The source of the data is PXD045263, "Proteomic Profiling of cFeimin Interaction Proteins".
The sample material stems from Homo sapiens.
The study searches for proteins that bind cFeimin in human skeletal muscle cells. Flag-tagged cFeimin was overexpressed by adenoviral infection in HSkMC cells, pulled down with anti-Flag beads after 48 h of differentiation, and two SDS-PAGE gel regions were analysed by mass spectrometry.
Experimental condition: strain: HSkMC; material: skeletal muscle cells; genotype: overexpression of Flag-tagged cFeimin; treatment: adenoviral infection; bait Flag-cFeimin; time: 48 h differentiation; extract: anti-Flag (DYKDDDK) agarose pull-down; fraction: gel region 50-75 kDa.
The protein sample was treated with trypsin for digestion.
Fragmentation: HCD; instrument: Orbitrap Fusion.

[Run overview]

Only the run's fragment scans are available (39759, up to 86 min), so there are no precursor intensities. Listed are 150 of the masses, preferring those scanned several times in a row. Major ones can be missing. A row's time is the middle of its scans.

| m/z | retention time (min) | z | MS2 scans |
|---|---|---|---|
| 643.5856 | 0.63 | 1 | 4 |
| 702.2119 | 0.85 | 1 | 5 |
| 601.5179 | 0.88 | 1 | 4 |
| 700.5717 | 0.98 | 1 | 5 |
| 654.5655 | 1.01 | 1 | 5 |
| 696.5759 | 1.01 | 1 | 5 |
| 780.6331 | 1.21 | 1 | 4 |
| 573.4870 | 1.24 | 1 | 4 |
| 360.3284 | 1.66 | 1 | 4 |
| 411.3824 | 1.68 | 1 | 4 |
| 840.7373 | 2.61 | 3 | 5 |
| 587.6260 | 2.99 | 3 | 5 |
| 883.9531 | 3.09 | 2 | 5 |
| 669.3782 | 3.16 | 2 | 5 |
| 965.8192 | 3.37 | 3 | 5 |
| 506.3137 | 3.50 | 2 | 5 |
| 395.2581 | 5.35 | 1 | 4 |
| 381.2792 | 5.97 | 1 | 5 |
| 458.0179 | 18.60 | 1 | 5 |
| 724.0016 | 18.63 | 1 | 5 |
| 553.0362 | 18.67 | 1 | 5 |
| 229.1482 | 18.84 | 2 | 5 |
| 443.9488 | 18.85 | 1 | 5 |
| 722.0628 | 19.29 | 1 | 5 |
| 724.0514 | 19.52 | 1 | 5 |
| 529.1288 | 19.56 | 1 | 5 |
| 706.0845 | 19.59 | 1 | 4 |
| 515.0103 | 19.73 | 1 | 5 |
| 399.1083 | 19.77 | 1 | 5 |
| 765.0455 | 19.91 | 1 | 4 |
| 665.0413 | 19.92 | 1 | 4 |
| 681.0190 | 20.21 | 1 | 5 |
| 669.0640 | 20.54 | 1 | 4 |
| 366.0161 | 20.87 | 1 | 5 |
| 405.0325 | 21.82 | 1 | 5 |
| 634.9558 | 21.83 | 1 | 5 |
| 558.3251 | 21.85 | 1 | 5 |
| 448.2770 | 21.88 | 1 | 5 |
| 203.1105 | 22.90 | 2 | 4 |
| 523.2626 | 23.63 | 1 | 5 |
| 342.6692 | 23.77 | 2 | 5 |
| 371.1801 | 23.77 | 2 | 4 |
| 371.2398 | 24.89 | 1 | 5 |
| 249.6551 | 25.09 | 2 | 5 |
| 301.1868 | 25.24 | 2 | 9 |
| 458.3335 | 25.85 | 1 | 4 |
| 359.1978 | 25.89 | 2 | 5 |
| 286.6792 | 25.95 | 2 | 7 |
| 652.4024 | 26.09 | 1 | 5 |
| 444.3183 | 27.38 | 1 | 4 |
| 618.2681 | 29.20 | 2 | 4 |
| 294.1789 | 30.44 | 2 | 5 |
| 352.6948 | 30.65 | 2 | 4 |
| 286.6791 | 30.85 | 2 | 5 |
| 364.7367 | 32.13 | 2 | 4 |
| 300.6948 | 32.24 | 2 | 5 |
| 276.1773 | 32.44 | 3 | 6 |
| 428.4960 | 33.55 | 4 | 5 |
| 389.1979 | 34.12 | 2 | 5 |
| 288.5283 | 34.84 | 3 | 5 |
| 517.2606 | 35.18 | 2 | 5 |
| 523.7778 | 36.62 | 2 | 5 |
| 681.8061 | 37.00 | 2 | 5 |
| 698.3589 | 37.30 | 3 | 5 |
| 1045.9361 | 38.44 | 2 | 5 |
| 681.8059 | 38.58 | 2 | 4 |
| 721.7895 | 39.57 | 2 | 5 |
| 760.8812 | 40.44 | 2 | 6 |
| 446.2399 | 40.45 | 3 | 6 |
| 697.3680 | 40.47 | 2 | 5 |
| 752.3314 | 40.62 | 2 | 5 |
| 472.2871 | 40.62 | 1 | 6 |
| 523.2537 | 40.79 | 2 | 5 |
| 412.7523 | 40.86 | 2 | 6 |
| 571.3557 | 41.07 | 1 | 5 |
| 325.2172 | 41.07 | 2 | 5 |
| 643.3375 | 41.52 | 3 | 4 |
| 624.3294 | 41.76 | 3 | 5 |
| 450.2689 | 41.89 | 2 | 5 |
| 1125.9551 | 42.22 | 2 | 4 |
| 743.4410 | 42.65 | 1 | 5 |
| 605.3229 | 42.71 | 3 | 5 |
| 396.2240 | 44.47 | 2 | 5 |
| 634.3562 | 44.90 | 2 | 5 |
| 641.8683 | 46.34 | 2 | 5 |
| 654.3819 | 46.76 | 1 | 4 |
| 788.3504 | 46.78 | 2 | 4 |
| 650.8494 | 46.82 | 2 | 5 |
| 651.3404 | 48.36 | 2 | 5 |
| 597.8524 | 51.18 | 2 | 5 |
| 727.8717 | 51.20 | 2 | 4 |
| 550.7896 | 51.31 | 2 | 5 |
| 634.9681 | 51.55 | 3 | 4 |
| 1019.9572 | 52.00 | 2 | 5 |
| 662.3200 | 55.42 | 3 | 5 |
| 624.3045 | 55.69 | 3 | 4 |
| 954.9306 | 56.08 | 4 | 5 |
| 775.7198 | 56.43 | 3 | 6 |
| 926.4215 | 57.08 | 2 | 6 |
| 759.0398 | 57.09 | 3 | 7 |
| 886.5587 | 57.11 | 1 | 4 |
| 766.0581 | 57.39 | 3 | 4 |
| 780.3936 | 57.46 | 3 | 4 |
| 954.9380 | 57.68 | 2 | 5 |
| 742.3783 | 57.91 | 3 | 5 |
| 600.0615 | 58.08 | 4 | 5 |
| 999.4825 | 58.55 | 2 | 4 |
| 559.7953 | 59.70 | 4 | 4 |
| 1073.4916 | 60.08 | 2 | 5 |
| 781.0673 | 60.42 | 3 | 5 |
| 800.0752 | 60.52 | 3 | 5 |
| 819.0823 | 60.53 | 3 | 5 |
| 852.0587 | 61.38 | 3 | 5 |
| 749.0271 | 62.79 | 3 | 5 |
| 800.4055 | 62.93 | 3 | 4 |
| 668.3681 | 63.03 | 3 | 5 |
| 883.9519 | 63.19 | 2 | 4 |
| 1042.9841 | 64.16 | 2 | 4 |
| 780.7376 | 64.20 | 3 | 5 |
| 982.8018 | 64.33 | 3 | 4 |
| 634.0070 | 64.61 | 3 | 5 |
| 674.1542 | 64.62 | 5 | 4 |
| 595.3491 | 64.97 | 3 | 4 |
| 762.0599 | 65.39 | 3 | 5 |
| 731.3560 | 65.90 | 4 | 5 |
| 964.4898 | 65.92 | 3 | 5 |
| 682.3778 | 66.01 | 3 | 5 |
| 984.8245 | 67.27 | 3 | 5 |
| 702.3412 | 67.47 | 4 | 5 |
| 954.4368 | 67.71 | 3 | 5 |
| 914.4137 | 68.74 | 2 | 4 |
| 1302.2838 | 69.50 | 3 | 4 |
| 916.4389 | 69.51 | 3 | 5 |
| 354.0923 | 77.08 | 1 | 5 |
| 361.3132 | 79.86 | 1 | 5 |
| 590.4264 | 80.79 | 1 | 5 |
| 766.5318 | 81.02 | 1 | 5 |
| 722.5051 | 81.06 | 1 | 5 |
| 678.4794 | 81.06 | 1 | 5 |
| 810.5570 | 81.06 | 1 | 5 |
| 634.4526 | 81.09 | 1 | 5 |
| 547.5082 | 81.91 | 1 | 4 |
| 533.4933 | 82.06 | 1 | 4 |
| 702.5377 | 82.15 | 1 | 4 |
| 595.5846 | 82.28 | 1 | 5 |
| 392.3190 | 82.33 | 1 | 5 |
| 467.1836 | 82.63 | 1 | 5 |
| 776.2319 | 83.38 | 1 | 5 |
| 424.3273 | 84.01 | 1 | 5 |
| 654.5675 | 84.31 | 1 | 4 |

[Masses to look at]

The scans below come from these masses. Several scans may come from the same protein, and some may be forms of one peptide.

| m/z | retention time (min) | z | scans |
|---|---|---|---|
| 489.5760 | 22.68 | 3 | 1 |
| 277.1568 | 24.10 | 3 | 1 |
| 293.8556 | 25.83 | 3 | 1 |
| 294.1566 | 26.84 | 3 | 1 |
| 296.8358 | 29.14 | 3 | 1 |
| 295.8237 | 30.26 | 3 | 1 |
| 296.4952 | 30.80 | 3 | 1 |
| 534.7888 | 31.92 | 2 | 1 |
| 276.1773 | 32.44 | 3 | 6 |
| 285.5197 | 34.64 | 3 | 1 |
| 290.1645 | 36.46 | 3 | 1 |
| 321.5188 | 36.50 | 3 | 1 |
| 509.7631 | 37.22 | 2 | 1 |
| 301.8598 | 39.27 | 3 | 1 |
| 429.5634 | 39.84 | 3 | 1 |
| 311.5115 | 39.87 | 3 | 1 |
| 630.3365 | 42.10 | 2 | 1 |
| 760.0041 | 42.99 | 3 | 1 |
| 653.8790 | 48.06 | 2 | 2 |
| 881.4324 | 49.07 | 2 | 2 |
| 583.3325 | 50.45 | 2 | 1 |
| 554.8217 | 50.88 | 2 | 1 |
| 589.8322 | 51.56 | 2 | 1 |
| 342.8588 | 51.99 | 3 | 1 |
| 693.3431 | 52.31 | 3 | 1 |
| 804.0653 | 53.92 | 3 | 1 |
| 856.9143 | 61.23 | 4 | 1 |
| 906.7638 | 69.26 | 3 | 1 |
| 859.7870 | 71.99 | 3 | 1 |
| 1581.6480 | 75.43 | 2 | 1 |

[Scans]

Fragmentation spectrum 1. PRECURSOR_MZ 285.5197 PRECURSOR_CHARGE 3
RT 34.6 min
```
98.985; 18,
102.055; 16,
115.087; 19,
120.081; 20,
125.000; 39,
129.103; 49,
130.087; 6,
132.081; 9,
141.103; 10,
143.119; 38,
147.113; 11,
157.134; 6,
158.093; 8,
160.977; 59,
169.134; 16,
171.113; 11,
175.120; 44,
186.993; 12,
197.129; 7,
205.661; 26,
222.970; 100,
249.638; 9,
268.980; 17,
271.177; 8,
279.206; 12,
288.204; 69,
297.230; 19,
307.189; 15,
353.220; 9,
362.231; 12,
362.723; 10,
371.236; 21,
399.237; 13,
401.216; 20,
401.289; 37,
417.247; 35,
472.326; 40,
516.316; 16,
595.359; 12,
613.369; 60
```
Peak annotations: 288.20 is y2, 613.37 is y5, 175.12 is y1, 417.25 is y3, 371.24 is y6++, 102.06 is immonium E, 516.32 is y4, 307.19 is y5++, 399.24 is y3-H2O, 595.36 is y5-H2O, 362.23 is y6-H2O++, 362.72 is y6-NH3++, 158.09 is y1-NH3, 271.18 is y2-NH3
Peptide: LKPVELR
Certainty: 99%
Lower-ranked matches: none close

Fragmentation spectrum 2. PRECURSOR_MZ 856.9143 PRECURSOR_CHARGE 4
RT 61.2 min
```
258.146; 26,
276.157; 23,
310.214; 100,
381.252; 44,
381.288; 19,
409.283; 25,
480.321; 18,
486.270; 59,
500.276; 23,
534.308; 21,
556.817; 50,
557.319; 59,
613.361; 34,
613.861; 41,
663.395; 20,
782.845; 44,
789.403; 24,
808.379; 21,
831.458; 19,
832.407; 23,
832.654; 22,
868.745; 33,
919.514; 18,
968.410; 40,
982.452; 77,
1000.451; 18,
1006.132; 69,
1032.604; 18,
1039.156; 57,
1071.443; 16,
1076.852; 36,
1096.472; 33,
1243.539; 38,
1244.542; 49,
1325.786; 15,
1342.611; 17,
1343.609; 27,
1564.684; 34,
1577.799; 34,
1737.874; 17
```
Peak annotations: 310.21 is b3, 982.45 is y25+++, 1006.13 is y26+++, 1039.16 is y27+++, 381.25 is int. PLVA, 782.85 is y13++, 1076.85 is y28+++, 1564.68 is y13, 868.75 is y22+++, 258.15 is y2-H2O, 409.28 is b4, 276.16 is y2, 381.29 is a4, 480.32 is b5, 1071.44 is y9
Peptide: VPLVAPEDLRDDIIENAPTTH(cam)TEEYSGEEK
Certainty: 35%
Lower-ranked matches: none close

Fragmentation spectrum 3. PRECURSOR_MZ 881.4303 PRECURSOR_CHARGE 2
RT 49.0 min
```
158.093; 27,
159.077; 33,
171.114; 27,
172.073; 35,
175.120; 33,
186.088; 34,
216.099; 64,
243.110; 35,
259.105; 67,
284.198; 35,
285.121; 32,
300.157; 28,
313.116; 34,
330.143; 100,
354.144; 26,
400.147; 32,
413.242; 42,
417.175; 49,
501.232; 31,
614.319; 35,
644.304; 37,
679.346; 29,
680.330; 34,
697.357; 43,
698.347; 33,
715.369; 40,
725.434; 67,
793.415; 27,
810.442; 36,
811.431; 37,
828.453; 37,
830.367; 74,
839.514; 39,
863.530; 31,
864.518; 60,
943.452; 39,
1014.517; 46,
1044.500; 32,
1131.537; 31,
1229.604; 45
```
Peak annotations: none made
Peptide: none found

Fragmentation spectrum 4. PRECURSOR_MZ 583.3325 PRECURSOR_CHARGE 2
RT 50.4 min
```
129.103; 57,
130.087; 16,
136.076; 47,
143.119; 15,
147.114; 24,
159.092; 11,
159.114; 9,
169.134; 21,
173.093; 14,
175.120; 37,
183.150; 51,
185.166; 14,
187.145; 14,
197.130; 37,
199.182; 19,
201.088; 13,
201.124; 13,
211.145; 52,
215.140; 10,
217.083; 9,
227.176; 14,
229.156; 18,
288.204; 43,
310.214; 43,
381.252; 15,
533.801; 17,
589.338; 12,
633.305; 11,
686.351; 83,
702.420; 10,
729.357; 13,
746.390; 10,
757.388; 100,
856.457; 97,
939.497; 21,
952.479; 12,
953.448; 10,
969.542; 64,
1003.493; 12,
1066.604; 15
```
Peak annotations: 757.39 is y6, 856.46 is y7, 686.35 is y5, 969.54 is y8, 211.15 is int. PL, 183.15 is int. PL-CO, 310.21 is b3, 288.20 is y2, 197.13 is b2, 175.12 is y1, 169.13 is a2, 533.80 is y9++, 1066.60 is y9, 381.25 is int. PLVA
Peptide: VPLVAPE(cam)DLR
Certainty: 45%
Lower-ranked matches: VPLVAPED(cam)LR - 30%
The doubt is over which residue is modified.

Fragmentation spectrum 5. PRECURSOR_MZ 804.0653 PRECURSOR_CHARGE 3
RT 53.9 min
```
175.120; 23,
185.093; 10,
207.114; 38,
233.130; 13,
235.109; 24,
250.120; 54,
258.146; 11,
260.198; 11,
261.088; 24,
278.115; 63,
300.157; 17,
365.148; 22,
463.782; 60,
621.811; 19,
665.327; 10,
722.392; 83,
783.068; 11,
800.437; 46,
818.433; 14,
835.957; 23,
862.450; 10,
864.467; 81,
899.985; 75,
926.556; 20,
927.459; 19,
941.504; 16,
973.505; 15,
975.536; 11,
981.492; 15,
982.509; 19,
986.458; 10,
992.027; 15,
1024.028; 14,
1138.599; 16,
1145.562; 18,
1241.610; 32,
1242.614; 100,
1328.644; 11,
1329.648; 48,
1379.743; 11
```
Peak annotations: 722.39 is y14++, 864.47 is y18++, 899.99 is y19++, 463.78 is y9++, 800.44 is y16++, 207.11 is a2, 235.11 is b2, 175.12 is y1, 835.96 is y17++, 926.56 is y9, 941.50 is y20-CH4SO++, 973.51 is y20++, 992.03 is y21-CH4SO++, 1024.03 is y21++, 258.15 is int. SGI
Peptide: AYETM(ox)AGAGVPFSAN(deam)GRPLASGIR
Certainty: 90%
Lower-ranked matches: none close

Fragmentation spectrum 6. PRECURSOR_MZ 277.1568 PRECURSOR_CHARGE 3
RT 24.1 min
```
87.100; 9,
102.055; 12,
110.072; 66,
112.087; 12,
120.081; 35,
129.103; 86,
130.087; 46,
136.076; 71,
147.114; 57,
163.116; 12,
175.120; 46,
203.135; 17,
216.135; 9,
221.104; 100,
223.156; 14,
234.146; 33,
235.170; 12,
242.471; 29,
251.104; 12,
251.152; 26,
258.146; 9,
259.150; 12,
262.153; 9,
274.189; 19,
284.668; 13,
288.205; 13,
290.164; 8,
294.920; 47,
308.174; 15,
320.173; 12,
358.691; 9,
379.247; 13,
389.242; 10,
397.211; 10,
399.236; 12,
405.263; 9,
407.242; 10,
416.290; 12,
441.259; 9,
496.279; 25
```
Peak annotations: 129.10 is y1-H2O, 147.11 is y1, 130.09 is y1-NH3
Peptide: KQTNPNK
Certainty: 45%
Lower-ranked matches: none close

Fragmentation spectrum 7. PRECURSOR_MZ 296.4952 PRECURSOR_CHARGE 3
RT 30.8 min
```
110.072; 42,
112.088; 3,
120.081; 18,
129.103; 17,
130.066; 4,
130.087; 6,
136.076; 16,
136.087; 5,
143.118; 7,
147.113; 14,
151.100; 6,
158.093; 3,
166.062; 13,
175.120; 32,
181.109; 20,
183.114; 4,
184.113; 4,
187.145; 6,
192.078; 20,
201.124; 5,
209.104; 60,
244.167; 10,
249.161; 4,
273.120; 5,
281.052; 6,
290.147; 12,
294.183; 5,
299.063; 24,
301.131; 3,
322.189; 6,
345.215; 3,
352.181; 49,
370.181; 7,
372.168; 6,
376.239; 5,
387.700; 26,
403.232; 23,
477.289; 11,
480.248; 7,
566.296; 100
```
Peak annotations: 566.30 is y4, 209.10 is int. AH, 352.18 is y5++, 110.07 is immonium H, 175.12 is y1, 387.70 is y6++, 403.23 is y3, 181.11 is int. AH-CO, 136.08 is immonium Y, 290.15 is y2, 372.17 is int. AHY, 322.19 is b3, 273.12 is y2-NH3, 158.09 is y1-NH3, 112.09 is immonium R-NH3, 301.13 is int. HY
Peptide: LAHYIDR
Certainty: 99%
Lower-ranked matches: none close

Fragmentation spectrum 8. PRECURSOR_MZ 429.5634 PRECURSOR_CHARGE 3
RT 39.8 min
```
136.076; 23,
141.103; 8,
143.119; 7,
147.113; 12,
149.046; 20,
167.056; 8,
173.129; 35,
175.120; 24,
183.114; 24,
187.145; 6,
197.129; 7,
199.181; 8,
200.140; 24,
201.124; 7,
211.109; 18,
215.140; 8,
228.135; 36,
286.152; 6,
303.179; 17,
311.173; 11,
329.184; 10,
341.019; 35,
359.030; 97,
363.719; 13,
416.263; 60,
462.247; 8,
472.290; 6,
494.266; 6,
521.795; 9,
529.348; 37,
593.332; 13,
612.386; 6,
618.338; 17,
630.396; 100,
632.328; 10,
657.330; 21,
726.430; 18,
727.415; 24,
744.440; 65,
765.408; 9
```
Peak annotations: 183.11 is b2-NH3, 200.14 is b2, 175.12 is y1, 618.34 is y5, 765.41 is y6, 462.25 is y3
Peptide: KAGHQFGVTWR
Certainty: 90%
Lower-ranked matches: none close

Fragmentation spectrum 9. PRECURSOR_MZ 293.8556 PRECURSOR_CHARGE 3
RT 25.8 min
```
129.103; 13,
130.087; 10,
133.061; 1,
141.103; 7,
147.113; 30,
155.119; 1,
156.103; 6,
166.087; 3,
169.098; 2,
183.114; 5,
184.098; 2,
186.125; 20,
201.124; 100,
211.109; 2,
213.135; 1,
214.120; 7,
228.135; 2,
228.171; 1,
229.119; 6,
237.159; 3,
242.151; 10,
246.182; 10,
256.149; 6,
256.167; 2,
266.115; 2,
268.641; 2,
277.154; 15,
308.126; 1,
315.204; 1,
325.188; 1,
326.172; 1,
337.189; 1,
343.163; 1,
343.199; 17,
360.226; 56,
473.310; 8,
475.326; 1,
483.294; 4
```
Peak annotations: 147.11 is y1, 129.10 is y1-H2O, 130.09 is y1-NH3, 473.31 is y4, 237.16 is y4++
Peptide: LRHNVIK
Certainty: 85%
Lower-ranked matches: none close

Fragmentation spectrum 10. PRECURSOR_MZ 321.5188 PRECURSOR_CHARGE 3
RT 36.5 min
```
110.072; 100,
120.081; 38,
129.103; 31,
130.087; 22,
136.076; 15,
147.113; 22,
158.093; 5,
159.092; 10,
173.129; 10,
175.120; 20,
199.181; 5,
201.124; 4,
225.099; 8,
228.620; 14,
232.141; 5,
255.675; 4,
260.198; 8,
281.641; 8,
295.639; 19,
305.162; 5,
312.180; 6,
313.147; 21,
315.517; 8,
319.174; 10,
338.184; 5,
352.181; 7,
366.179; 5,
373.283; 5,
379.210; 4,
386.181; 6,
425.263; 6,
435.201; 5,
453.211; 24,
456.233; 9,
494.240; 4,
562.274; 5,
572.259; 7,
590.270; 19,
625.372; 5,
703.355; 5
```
Peak annotations: 110.07 is immonium H, 129.10 is y1-H2O, 453.21 is b4, 130.09 is y1-NH3, 147.11 is y1, 590.27 is b5, 295.64 is b5++, 173.13 is int. SL-CO, 260.20 is y2, 315.52 is precursor-H2O+++, 225.10 is b2, 352.18 is b6++, 572.26 is b5-H2O, 562.27 is a5, 625.37 is y5, 373.28 is y3, 338.18 is b3, 366.18 is int. LDH, 435.20 is b4-H2O, 703.36 is b6, 255.68 is y4++, 201.12 is int. SL
Peptide: HSLDHLLK
Certainty: 99%
Lower-ranked matches: none close

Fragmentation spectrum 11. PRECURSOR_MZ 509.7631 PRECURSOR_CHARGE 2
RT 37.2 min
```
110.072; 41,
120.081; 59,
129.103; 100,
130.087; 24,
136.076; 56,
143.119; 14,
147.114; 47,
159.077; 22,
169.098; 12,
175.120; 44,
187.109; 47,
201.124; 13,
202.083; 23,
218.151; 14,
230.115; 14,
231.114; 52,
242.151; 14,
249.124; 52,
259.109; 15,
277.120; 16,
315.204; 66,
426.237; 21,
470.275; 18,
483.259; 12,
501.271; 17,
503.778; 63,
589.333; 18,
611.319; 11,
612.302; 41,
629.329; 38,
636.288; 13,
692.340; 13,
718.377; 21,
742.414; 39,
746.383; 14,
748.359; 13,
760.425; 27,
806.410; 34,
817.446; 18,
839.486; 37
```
Peak annotations: 129.10 is y1-H2O, 315.20 is y3, 120.08 is immonium F, 249.12 is a2, 147.11 is y1, 612.30 is y5-NH3, 742.41 is y6, 629.33 is y5, 130.09 is y1-NH3, 501.27 is y4, 277.12 is b2, 259.11 is b2-H2O, 218.15 is y2, 201.12 is y2-NH3, 483.26 is y4-H2O, 611.32 is y5-H2O
Peptide: EFIQE(cam)PAK
Certainty: 90%
Lower-ranked matches: none close

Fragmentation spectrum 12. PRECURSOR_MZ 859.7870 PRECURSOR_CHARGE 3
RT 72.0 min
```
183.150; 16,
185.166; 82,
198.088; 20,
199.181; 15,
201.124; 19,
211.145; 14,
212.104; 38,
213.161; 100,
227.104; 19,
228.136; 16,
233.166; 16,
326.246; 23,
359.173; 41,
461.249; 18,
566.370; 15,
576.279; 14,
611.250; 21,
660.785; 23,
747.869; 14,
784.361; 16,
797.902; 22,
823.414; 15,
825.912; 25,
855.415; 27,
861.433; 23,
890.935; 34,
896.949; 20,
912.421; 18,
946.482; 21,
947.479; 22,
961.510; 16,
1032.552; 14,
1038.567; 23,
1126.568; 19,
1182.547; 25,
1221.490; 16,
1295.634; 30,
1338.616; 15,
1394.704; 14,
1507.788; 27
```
Peak annotations: 213.16 is b2, 185.17 is a2, 359.17 is int. PNF, 890.94 is y16++, 855.42 is y15++, 326.25 is b3, 947.48 is y17++, 797.90 is y14++, 1126.57 is y20++, 823.41 is y15-CH4SO++
Peptide: VILPNFLAN(deam)GGDGFQM(ox)IKDELLR
Certainty: 90%
Lower-ranked matches: none close

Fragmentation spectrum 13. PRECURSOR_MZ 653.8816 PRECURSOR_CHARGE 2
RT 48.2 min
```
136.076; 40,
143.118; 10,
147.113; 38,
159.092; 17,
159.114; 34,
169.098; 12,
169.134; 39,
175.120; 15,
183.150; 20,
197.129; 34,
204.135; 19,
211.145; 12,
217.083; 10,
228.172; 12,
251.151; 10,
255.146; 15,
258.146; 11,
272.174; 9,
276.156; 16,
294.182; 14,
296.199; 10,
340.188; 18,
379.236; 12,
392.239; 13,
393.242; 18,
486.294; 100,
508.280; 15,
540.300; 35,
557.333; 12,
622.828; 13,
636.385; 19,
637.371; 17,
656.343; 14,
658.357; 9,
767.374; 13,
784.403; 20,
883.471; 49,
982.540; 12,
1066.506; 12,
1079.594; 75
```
Peak annotations: 1079.59 is y10, 883.47 is y8, 136.08 is immonium Y, 147.11 is y1, 540.30 is y10++, 784.40 is y7, 204.14 is y2, 656.34 is y6, 767.37 is y7-NH3, 982.54 is y9, 211.15 is b2-NH3, 228.17 is b2, 296.20 is int. VPV, 658.36 is int. PVVQAY
Peptide: KVPVVQAYAFGK
Certainty: 99%
Lower-ranked matches: none close

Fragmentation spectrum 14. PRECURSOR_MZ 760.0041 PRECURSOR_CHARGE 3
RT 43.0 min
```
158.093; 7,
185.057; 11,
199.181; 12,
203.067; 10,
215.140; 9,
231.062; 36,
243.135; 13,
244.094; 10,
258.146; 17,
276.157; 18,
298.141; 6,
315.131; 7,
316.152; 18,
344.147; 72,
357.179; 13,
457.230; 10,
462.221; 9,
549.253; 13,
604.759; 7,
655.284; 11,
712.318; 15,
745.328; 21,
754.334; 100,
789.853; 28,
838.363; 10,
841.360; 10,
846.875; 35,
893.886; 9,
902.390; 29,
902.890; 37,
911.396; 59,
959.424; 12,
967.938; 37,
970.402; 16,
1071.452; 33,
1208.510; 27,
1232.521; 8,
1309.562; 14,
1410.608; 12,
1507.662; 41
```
Peak annotations: 754.33 is y13++, 344.15 is b3, 911.40 is y16++, 1507.66 is y13, 967.94 is y17++, 902.89 is y16-NH3++, 231.06 is b2, 846.88 is y15++, 1071.45 is y9, 902.39 is y16-H2O++, 789.85 is y14++, 1208.51 is y10, 745.33 is y13-H2O++, 316.15 is a3, 276.16 is y2, 258.15 is y2-H2O, 970.40 is y8, 712.32 is y6, 1309.56 is y11, 357.18 is int. IEN, 243.14 is int. IE, 549.25 is y5, 1410.61 is y12, 959.42 is y17-NH3++, 655.28 is y11++, 203.07 is a2, 457.23 is b4, 841.36 is y7, 838.36 is y15-NH3++, 244.09 is int. EN, 462.22 is y4, 215.14 is int. IE-CO, 604.76 is y10++, 315.13 is int. ENA
Peptide: DDIIENAPTTHTEEYSGEEK
Certainty: 99%
Lower-ranked matches: none close

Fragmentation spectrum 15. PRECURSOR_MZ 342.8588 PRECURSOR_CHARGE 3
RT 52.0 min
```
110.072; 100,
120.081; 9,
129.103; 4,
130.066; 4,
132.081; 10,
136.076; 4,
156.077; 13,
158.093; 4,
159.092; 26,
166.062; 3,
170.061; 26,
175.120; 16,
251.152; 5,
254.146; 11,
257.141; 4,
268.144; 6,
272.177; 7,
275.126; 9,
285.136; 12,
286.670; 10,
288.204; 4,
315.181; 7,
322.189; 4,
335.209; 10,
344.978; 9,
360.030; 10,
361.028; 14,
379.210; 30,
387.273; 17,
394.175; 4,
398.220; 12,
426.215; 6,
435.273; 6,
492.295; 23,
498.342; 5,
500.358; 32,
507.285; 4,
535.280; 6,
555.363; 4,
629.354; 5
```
Peak annotations: 110.07 is immonium H, 379.21 is y3, 492.30 is y4, 175.12 is y1, 285.14 is b2, 398.22 is b3, 120.08 is immonium F, 315.18 is y5++, 268.14 is b4++, 535.28 is b4, 629.35 is y5, 251.15 is int. LH, 507.29 is a4, 322.19 is y2, 257.14 is a2, 158.09 is y1-NH3
Peptide: HFLHLGFR
Certainty: 99%
Lower-ranked matches: none close

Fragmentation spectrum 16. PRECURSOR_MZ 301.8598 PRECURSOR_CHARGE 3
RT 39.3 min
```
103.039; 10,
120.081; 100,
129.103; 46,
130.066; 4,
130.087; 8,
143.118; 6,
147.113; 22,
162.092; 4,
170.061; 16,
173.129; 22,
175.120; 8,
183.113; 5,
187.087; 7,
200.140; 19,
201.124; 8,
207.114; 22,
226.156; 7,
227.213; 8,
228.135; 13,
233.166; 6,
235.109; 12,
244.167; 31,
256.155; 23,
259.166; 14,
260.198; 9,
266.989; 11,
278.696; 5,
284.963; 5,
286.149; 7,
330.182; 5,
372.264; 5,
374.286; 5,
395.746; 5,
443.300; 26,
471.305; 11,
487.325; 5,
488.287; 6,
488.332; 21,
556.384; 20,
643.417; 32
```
Peak annotations: 120.08 is immonium F, 643.42 is y5, 175.12 is y1, 286.15 is y2-H2O, 233.17 is a2, 395.75 is y6++, 487.33 is b4
Peptide: LFILLER
Certainty: 75%
Lower-ranked matches: LFGLTKPK - 10%
More than one sequence is compatible with the scan.

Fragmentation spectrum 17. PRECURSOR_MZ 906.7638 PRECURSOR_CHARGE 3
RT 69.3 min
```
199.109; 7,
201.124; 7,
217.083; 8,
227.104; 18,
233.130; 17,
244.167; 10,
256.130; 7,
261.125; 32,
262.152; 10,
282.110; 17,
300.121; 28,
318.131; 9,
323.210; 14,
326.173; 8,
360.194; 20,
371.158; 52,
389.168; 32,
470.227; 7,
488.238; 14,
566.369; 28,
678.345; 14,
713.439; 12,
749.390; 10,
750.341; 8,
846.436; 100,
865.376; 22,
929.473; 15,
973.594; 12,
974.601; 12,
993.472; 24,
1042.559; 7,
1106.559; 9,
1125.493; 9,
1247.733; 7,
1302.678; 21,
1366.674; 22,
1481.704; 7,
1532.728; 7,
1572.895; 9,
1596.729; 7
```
Peak annotations: 846.44 is y8, 371.16 is b4-H2O, 261.13 is int. PY, 389.17 is b4, 300.12 is b3-H2O, 993.47 is y9, 1366.67 is y12, 1302.68 is y12-CH4SO, 360.19 is int. VPY, 233.13 is int. PY-CO, 929.47 is y9-CH4SO, 488.24 is b5, 678.35 is y6, 749.39 is y7, 262.15 is y2, 1106.56 is y10, 318.13 is b3, 217.08 is b2, 1042.56 is y10-CH4SO, 470.23 is b5-H2O, 1596.73 is y14, 1532.73 is y14-CH4SO, 201.12 is int. SL, 1481.70 is y13, 256.13 is int. PAS
Peptide: DTTAVPYVFQDDPYLM(ox)PASSLESR
Certainty: 90%
Lower-ranked matches: none close

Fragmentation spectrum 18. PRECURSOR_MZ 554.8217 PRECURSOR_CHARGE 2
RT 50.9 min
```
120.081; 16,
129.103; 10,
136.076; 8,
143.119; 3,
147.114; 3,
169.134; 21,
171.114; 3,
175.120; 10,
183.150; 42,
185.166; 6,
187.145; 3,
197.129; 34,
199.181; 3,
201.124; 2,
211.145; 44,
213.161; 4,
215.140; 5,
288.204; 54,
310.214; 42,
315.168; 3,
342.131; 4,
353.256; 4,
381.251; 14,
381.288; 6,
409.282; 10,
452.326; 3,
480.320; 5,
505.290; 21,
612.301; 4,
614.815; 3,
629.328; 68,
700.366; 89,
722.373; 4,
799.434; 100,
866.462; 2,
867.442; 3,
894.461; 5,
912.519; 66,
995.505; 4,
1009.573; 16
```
Peak annotations: 799.43 is y7, 700.37 is y6, 629.33 is y5, 912.52 is y8, 288.20 is y2, 211.15 is int. PL, 183.15 is int. PL-CO, 310.21 is b3, 197.13 is b2, 169.13 is a2, 505.29 is y9++, 1009.57 is y9, 381.25 is int. PLVA, 409.28 is b4, 175.12 is y1, 381.29 is a4, 185.17 is int. LV-CO, 480.32 is b5, 342.13 is int. PED, 612.30 is y5-NH3, 213.16 is int. LV, 315.17 is y5++, 143.12 is int. VA-CO, 452.33 is a5, 171.11 is int. VA
Peptide: VPLVAPEDLR
Certainty: 99%
Lower-ranked matches: none close

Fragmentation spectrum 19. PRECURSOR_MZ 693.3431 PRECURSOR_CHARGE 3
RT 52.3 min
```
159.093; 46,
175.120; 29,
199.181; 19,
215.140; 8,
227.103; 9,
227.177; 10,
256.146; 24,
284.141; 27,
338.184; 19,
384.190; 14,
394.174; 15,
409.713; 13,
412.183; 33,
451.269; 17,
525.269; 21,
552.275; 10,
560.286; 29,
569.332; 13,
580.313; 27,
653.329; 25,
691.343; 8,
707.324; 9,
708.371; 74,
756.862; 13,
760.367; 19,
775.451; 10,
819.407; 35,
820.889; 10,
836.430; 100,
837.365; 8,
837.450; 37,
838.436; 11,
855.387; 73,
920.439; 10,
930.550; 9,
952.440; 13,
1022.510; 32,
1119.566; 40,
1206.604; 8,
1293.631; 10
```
Peak annotations: 175.12 is y1, 199.18 is a2, 760.37 is y13++, 1293.63 is y11, 227.18 is b2, 1206.60 is y10
Peptide: LIANM(ox)PESGPSYEFHLTR
Certainty: 90%
Lower-ranked matches: none close

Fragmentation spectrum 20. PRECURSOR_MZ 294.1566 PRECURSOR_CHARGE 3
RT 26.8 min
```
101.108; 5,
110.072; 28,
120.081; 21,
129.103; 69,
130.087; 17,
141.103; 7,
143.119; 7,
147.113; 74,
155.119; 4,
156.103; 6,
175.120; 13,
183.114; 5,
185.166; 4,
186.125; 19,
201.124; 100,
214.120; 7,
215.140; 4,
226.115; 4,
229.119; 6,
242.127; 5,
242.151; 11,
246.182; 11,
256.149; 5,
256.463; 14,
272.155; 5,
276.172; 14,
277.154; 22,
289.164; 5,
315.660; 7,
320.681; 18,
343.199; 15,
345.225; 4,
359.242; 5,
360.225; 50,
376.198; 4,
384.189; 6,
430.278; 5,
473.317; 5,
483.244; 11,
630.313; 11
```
Peak annotations: 110.07 is immonium H, 120.08 is immonium F, 256.46 is y6+++, 175.12 is y1, 630.31 is y5, 483.24 is y4, 315.66 is y5++, 384.19 is y6++, 289.16 is y2, 242.13 is y4++
Peptide: LHFGHNR
Certainty: 99%
Lower-ranked matches: none close

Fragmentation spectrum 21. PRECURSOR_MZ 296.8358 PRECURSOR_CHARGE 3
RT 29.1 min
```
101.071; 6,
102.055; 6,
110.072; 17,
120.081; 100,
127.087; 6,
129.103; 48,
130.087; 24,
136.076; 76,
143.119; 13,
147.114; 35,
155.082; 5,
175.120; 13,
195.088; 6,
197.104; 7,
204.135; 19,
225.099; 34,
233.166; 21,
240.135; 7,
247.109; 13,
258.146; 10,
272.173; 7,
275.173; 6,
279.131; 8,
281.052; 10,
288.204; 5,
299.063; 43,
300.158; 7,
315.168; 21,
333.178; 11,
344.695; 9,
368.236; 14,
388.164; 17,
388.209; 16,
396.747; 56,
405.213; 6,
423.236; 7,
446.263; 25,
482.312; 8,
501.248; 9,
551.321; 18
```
Peak annotations: 136.08 is immonium Y, 129.10 is y1-H2O, 147.11 is y1, 130.09 is y1-NH3, 551.32 is y4, 110.07 is immonium H, 388.16 is int. SHY, 388.21 is y6++, 258.15 is y2-NH3, 501.25 is b4, 344.70 is y5++, 101.07 is immonium Q, 405.21 is int. YLQ, 275.17 is y2
Peptide: LSHYLQK
Certainty: 99%
Lower-ranked matches: none close

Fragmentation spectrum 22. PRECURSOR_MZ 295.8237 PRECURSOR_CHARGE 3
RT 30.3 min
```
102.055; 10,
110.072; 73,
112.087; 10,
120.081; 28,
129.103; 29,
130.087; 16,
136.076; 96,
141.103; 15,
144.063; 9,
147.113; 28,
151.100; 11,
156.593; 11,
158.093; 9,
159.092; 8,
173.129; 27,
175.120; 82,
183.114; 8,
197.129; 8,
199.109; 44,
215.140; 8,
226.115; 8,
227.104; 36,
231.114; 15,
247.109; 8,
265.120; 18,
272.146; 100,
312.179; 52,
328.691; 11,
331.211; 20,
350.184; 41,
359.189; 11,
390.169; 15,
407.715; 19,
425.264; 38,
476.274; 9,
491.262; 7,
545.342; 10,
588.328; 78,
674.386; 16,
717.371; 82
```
Peak annotations: 272.15 is y6+++, 136.08 is immonium Y, 717.37 is y5, 175.12 is y1, 588.33 is y4, 110.07 is immonium H, 312.18 is y2, 199.11 is int. PE-CO, 350.18 is y5-H2O++, 425.26 is y3, 227.10 is int. PE, 407.72 is y6++, 141.10 is a2, 390.17 is int. PEY, 359.19 is y5++, 156.59 is y2++, 102.06 is immonium E, 112.09 is immonium R-NH3, 158.09 is y1-NH3
Peptide: APEYLHR
Certainty: 99%
Lower-ranked matches: none close

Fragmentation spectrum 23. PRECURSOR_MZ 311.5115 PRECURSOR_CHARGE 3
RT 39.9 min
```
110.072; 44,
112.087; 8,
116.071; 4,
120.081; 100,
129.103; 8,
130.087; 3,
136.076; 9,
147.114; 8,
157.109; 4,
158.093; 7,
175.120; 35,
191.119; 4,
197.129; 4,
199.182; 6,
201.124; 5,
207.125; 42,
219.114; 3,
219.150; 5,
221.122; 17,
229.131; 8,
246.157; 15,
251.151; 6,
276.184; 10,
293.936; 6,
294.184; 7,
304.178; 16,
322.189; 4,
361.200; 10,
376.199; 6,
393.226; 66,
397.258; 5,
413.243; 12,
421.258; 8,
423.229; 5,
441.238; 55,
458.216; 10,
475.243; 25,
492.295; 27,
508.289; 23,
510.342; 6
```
Peak annotations: 120.08 is immonium F, 393.23 is y3, 441.24 is b3, 110.07 is immonium H, 175.12 is y1, 492.30 is y4, 221.12 is b3++, 304.18 is b2, 246.16 is y2, 413.24 is a3, 276.18 is a2, 112.09 is immonium R-NH3, 229.13 is y2-NH3, 158.09 is y1-NH3, 376.20 is y3-NH3, 423.23 is b3-H2O, 157.11 is y1-H2O, 191.12 is int. FA-CO, 219.11 is int. FA
Peptide: RFHVFAR
Certainty: 99%
Lower-ranked matches: none close

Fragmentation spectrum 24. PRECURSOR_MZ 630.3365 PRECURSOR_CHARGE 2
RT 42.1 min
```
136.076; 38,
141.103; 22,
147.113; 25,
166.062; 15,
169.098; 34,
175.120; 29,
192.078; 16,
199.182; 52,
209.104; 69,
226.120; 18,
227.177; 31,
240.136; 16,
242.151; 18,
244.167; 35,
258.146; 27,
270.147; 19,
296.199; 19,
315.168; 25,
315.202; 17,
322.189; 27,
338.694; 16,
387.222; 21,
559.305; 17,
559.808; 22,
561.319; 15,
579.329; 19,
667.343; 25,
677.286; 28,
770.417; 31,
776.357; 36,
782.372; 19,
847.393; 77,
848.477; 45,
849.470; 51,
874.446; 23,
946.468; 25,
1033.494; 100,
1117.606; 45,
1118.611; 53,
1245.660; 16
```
Peak annotations: 1033.49 is y10, 847.39 is y8, 199.18 is a2, 776.36 is y7, 227.18 is b2, 175.12 is y1, 677.29 is y6, 258.15 is int. SVA, 946.47 is y9, 296.20 is b3-H2O, 240.14 is int. SVA-H2O
Peptide: ILSVAVNDEGSR
Certainty: 99%
Lower-ranked matches: none close

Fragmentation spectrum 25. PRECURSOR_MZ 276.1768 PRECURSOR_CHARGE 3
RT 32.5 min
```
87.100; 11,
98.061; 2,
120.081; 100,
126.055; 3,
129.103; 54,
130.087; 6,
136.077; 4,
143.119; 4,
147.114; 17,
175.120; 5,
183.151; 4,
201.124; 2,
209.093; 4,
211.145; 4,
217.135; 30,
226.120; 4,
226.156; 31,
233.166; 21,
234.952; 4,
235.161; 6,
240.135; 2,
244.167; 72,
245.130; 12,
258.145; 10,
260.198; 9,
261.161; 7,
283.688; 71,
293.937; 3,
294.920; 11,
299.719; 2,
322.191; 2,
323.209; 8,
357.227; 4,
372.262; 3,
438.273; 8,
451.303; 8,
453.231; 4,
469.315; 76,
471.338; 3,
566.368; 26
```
Peak annotations: 120.08 is immonium F, 469.32 is y4, 244.17 is y2, 283.69 is y5++, 129.10 is y1-H2O, 226.16 is y2-H2O, 217.14 is int. FP-CO, 566.37 is y5, 233.17 is a2, 147.11 is y1, 245.13 is int. FP, 323.21 is int. PPK, 451.30 is y4-H2O, 261.16 is b2, 130.09 is y1-NH3, 235.16 is y4++, 357.23 is y6++, 372.26 is y3
Peptide: IFPPKPK
Certainty: 95%
Lower-ranked matches: none close

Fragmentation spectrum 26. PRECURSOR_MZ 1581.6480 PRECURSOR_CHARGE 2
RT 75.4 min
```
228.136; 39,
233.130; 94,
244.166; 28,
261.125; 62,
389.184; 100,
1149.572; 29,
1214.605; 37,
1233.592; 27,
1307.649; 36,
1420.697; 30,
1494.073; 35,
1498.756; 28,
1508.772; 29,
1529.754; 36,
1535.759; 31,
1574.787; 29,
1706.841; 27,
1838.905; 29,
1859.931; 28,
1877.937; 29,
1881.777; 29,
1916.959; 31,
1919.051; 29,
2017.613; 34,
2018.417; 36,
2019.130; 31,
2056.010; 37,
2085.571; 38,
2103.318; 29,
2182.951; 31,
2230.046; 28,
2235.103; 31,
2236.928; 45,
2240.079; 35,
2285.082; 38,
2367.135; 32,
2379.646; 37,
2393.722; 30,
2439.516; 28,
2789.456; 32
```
Peak annotations: none made
Peptide: unidentified

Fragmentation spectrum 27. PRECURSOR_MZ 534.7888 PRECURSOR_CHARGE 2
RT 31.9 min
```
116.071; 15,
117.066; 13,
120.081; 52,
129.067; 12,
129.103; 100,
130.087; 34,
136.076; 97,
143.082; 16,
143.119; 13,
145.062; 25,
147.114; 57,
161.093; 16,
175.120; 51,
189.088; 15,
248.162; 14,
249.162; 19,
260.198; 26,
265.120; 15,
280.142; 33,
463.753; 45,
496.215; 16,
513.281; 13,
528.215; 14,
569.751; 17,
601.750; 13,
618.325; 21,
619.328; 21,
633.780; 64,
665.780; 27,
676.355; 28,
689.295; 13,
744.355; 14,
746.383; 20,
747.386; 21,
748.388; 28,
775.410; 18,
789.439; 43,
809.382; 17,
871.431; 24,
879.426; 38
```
Peak annotations: 129.10 is y1-H2O, 147.11 is y1, 463.75 is y8++, 789.44 is y7, 130.09 is y1-NH3, 280.14 is b3, 676.36 is y6, 260.20 is y2, 809.38 is b8, 143.08 is b2
Peptide: AAHLEGTELK
Certainty: 99%
Lower-ranked matches: none close

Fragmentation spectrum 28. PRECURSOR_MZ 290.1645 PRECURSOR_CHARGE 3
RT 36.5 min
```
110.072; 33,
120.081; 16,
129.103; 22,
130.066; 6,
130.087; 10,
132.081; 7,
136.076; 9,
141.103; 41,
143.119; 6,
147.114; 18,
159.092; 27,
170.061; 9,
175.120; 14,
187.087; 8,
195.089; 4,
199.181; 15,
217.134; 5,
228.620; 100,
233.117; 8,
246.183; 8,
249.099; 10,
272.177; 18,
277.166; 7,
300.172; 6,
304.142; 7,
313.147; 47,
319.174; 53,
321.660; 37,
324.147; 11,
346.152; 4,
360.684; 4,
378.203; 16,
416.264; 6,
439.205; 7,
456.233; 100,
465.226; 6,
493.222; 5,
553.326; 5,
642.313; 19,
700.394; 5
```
Peak annotations: 228.62 is y4++, 456.23 is y4, 319.17 is y3, 313.15 is y5-NH3++, 321.66 is y5++, 110.07 is immonium H, 159.09 is immonium W, 642.31 is y5, 272.18 is int. LW-CO, 378.20 is y6++, 199.18 is a2, 175.12 is y1, 324.15 is int. WH, 439.21 is y4-NH3, 300.17 is int. LW, 195.09 is int. HG
Peptide: LLWHGSR
Certainty: 99%
Lower-ranked matches: none close

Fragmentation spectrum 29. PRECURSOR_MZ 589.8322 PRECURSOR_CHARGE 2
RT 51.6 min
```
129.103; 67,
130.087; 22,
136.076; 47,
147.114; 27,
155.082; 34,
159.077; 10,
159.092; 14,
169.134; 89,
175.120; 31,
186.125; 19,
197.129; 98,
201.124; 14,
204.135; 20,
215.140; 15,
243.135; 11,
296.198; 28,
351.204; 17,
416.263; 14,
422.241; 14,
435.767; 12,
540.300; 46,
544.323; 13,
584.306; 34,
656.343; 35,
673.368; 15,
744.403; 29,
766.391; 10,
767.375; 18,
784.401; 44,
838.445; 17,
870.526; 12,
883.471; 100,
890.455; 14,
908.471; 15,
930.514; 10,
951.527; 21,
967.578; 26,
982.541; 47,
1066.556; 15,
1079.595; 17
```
Relative to scan 13, this peptide measures about 128.10 Da lighter. Shared peaks include scan 13's y1, y2, y6, y7, y8, y9, y10 and y10++.
Peak annotations: 883.47 is y8, 197.13 is b2, 169.13 is a2, 129.10 is y1-H2O, 982.54 is y9, 136.08 is immonium Y, 540.30 is y10++, 784.40 is y7, 656.34 is y6, 296.20 is b3, 147.11 is y1, 130.09 is y1-NH3, 204.14 is y2, 186.13 is y2-H2O, 767.38 is y7-NH3, 351.20 is y3, 1079.60 is y10, 422.24 is y4
Peptide: VPVVQAYAFGK
Certainty: 99%
Lower-ranked matches: none close

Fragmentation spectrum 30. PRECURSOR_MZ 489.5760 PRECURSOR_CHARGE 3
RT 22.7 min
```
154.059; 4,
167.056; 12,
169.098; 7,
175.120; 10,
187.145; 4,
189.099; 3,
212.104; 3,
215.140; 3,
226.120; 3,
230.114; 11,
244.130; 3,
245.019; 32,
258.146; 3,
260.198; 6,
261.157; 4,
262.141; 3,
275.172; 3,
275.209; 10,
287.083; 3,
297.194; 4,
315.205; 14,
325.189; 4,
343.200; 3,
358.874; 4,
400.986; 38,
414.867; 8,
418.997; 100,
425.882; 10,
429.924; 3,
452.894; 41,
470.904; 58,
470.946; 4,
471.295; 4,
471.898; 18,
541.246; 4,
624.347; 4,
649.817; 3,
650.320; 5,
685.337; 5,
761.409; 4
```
Peak annotations: 315.21 is y3, 169.10 is b2, 650.32 is y12++ 13C, 685.34 is y13++, 624.35 is y6, 761.41 is y7, 541.25 is b10++, 297.19 is y3-H2O, 649.82 is y12++
Peptide: PASESPHHHTAPAK
Certainty: 90%
Lower-ranked matches: none close

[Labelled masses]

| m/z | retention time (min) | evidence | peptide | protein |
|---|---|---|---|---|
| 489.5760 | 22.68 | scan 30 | PASESPHHHTAPAK | CBS |
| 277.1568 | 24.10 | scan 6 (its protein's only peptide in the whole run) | KQTNPNK (only a guess) | ZNF821, if the peptide is right (rests on one peptide) |
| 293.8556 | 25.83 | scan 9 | LRHNVIK | PSMD3 |
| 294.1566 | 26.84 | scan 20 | LHFGHNR | SLC25A12 |
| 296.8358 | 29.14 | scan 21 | LSHYLQK | CTPS1 |
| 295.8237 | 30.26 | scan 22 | APEYLHR | G3BP2 |
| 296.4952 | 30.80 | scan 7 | LAHYIDR | LMNB2 (or a close relative) |
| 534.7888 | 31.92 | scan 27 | AAHLEGTELK | CEMIP |
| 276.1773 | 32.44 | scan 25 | IFPPKPK | - |
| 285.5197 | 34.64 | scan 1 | LKPVELR | PRKDC (or a close relative) |
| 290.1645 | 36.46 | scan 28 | LLWHGSR | PARP1 (or a close relative) |
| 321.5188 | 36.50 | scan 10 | HSLDHLLK | EXOSC10 |
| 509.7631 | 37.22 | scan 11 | EFIQE(cam)PAK | PRMT5 |
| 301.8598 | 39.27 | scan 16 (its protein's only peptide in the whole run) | LFILLER (uncertain) | RSPO1, if the peptide is right (rests on one peptide) |
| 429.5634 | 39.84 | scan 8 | KAGHQFGVTWR | PTCD3 |
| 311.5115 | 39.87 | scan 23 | RFHVFAR | PTCD3 |
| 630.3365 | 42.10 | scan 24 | ILSVAVNDEGSR | CEMIP |
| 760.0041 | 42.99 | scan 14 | DDIIENAPTTHTEEYSGEEK | PRMT5 |
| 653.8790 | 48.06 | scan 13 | KVPVVQAYAFGK | NT5E |
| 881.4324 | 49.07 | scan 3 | unknown | - |
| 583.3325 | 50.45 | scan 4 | VPLVAPE(cam)DLR (only a guess) | PRMT5, if the peptide is right |
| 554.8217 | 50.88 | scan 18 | VPLVAPEDLR | PRMT5 |
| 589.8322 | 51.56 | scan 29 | VPVVQAYAFGK | NT5E |
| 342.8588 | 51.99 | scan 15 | HFLHLGFR | CEMIP |
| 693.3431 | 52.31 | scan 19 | LIANM(ox)PESGPSYEFHLTR | ERO1A |
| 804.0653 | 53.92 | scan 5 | AYETM(ox)AGAGVPFSAN(deam)GRPLASGIR | MTA2 |
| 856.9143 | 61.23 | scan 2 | VPLVAPEDLRDDIIENAPTTH(cam)TEEYSGEEK (only a guess) | PRMT5, if the peptide is right |
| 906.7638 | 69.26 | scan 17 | DTTAVPYVFQDDPYLM(ox)PASSLESR | PTCD3 |
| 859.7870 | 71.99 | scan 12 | VILPNFLAN(deam)GGDGFQM(ox)IKDELLR | NT5E |
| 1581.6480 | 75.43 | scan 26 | unknown | - |

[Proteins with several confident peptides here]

- Scans 8, 17 and 23: 3 peptides of Small ribosomal subunit protein mS39 (PTCD3, Q96EY7). These scans cover residues 81-104, 229-239 and 344-350 of its 689 residues.
- Scans 11, 14 and 18: 3 peptides of Protein arginine N-methyltransferase 5 (PRMT5, O14744). These scans cover residues 53-60 and 155-184 of its 637 residues. Scans 2 and 4 may belong here too.
- Scans 12, 13 and 29: 3 peptides of 5'-nucleotidase (NT5E, P21589). These scans cover residues 274-285 and 495-517 of its 574 residues.
- Scans 15, 24 and 27: 3 peptides of Cell migration-inducing and hyaluronan-binding protein (CEMIP, Q8WUJ3). These scans cover residues 231-242, 259-266 and 536-545 of its 1361 residues.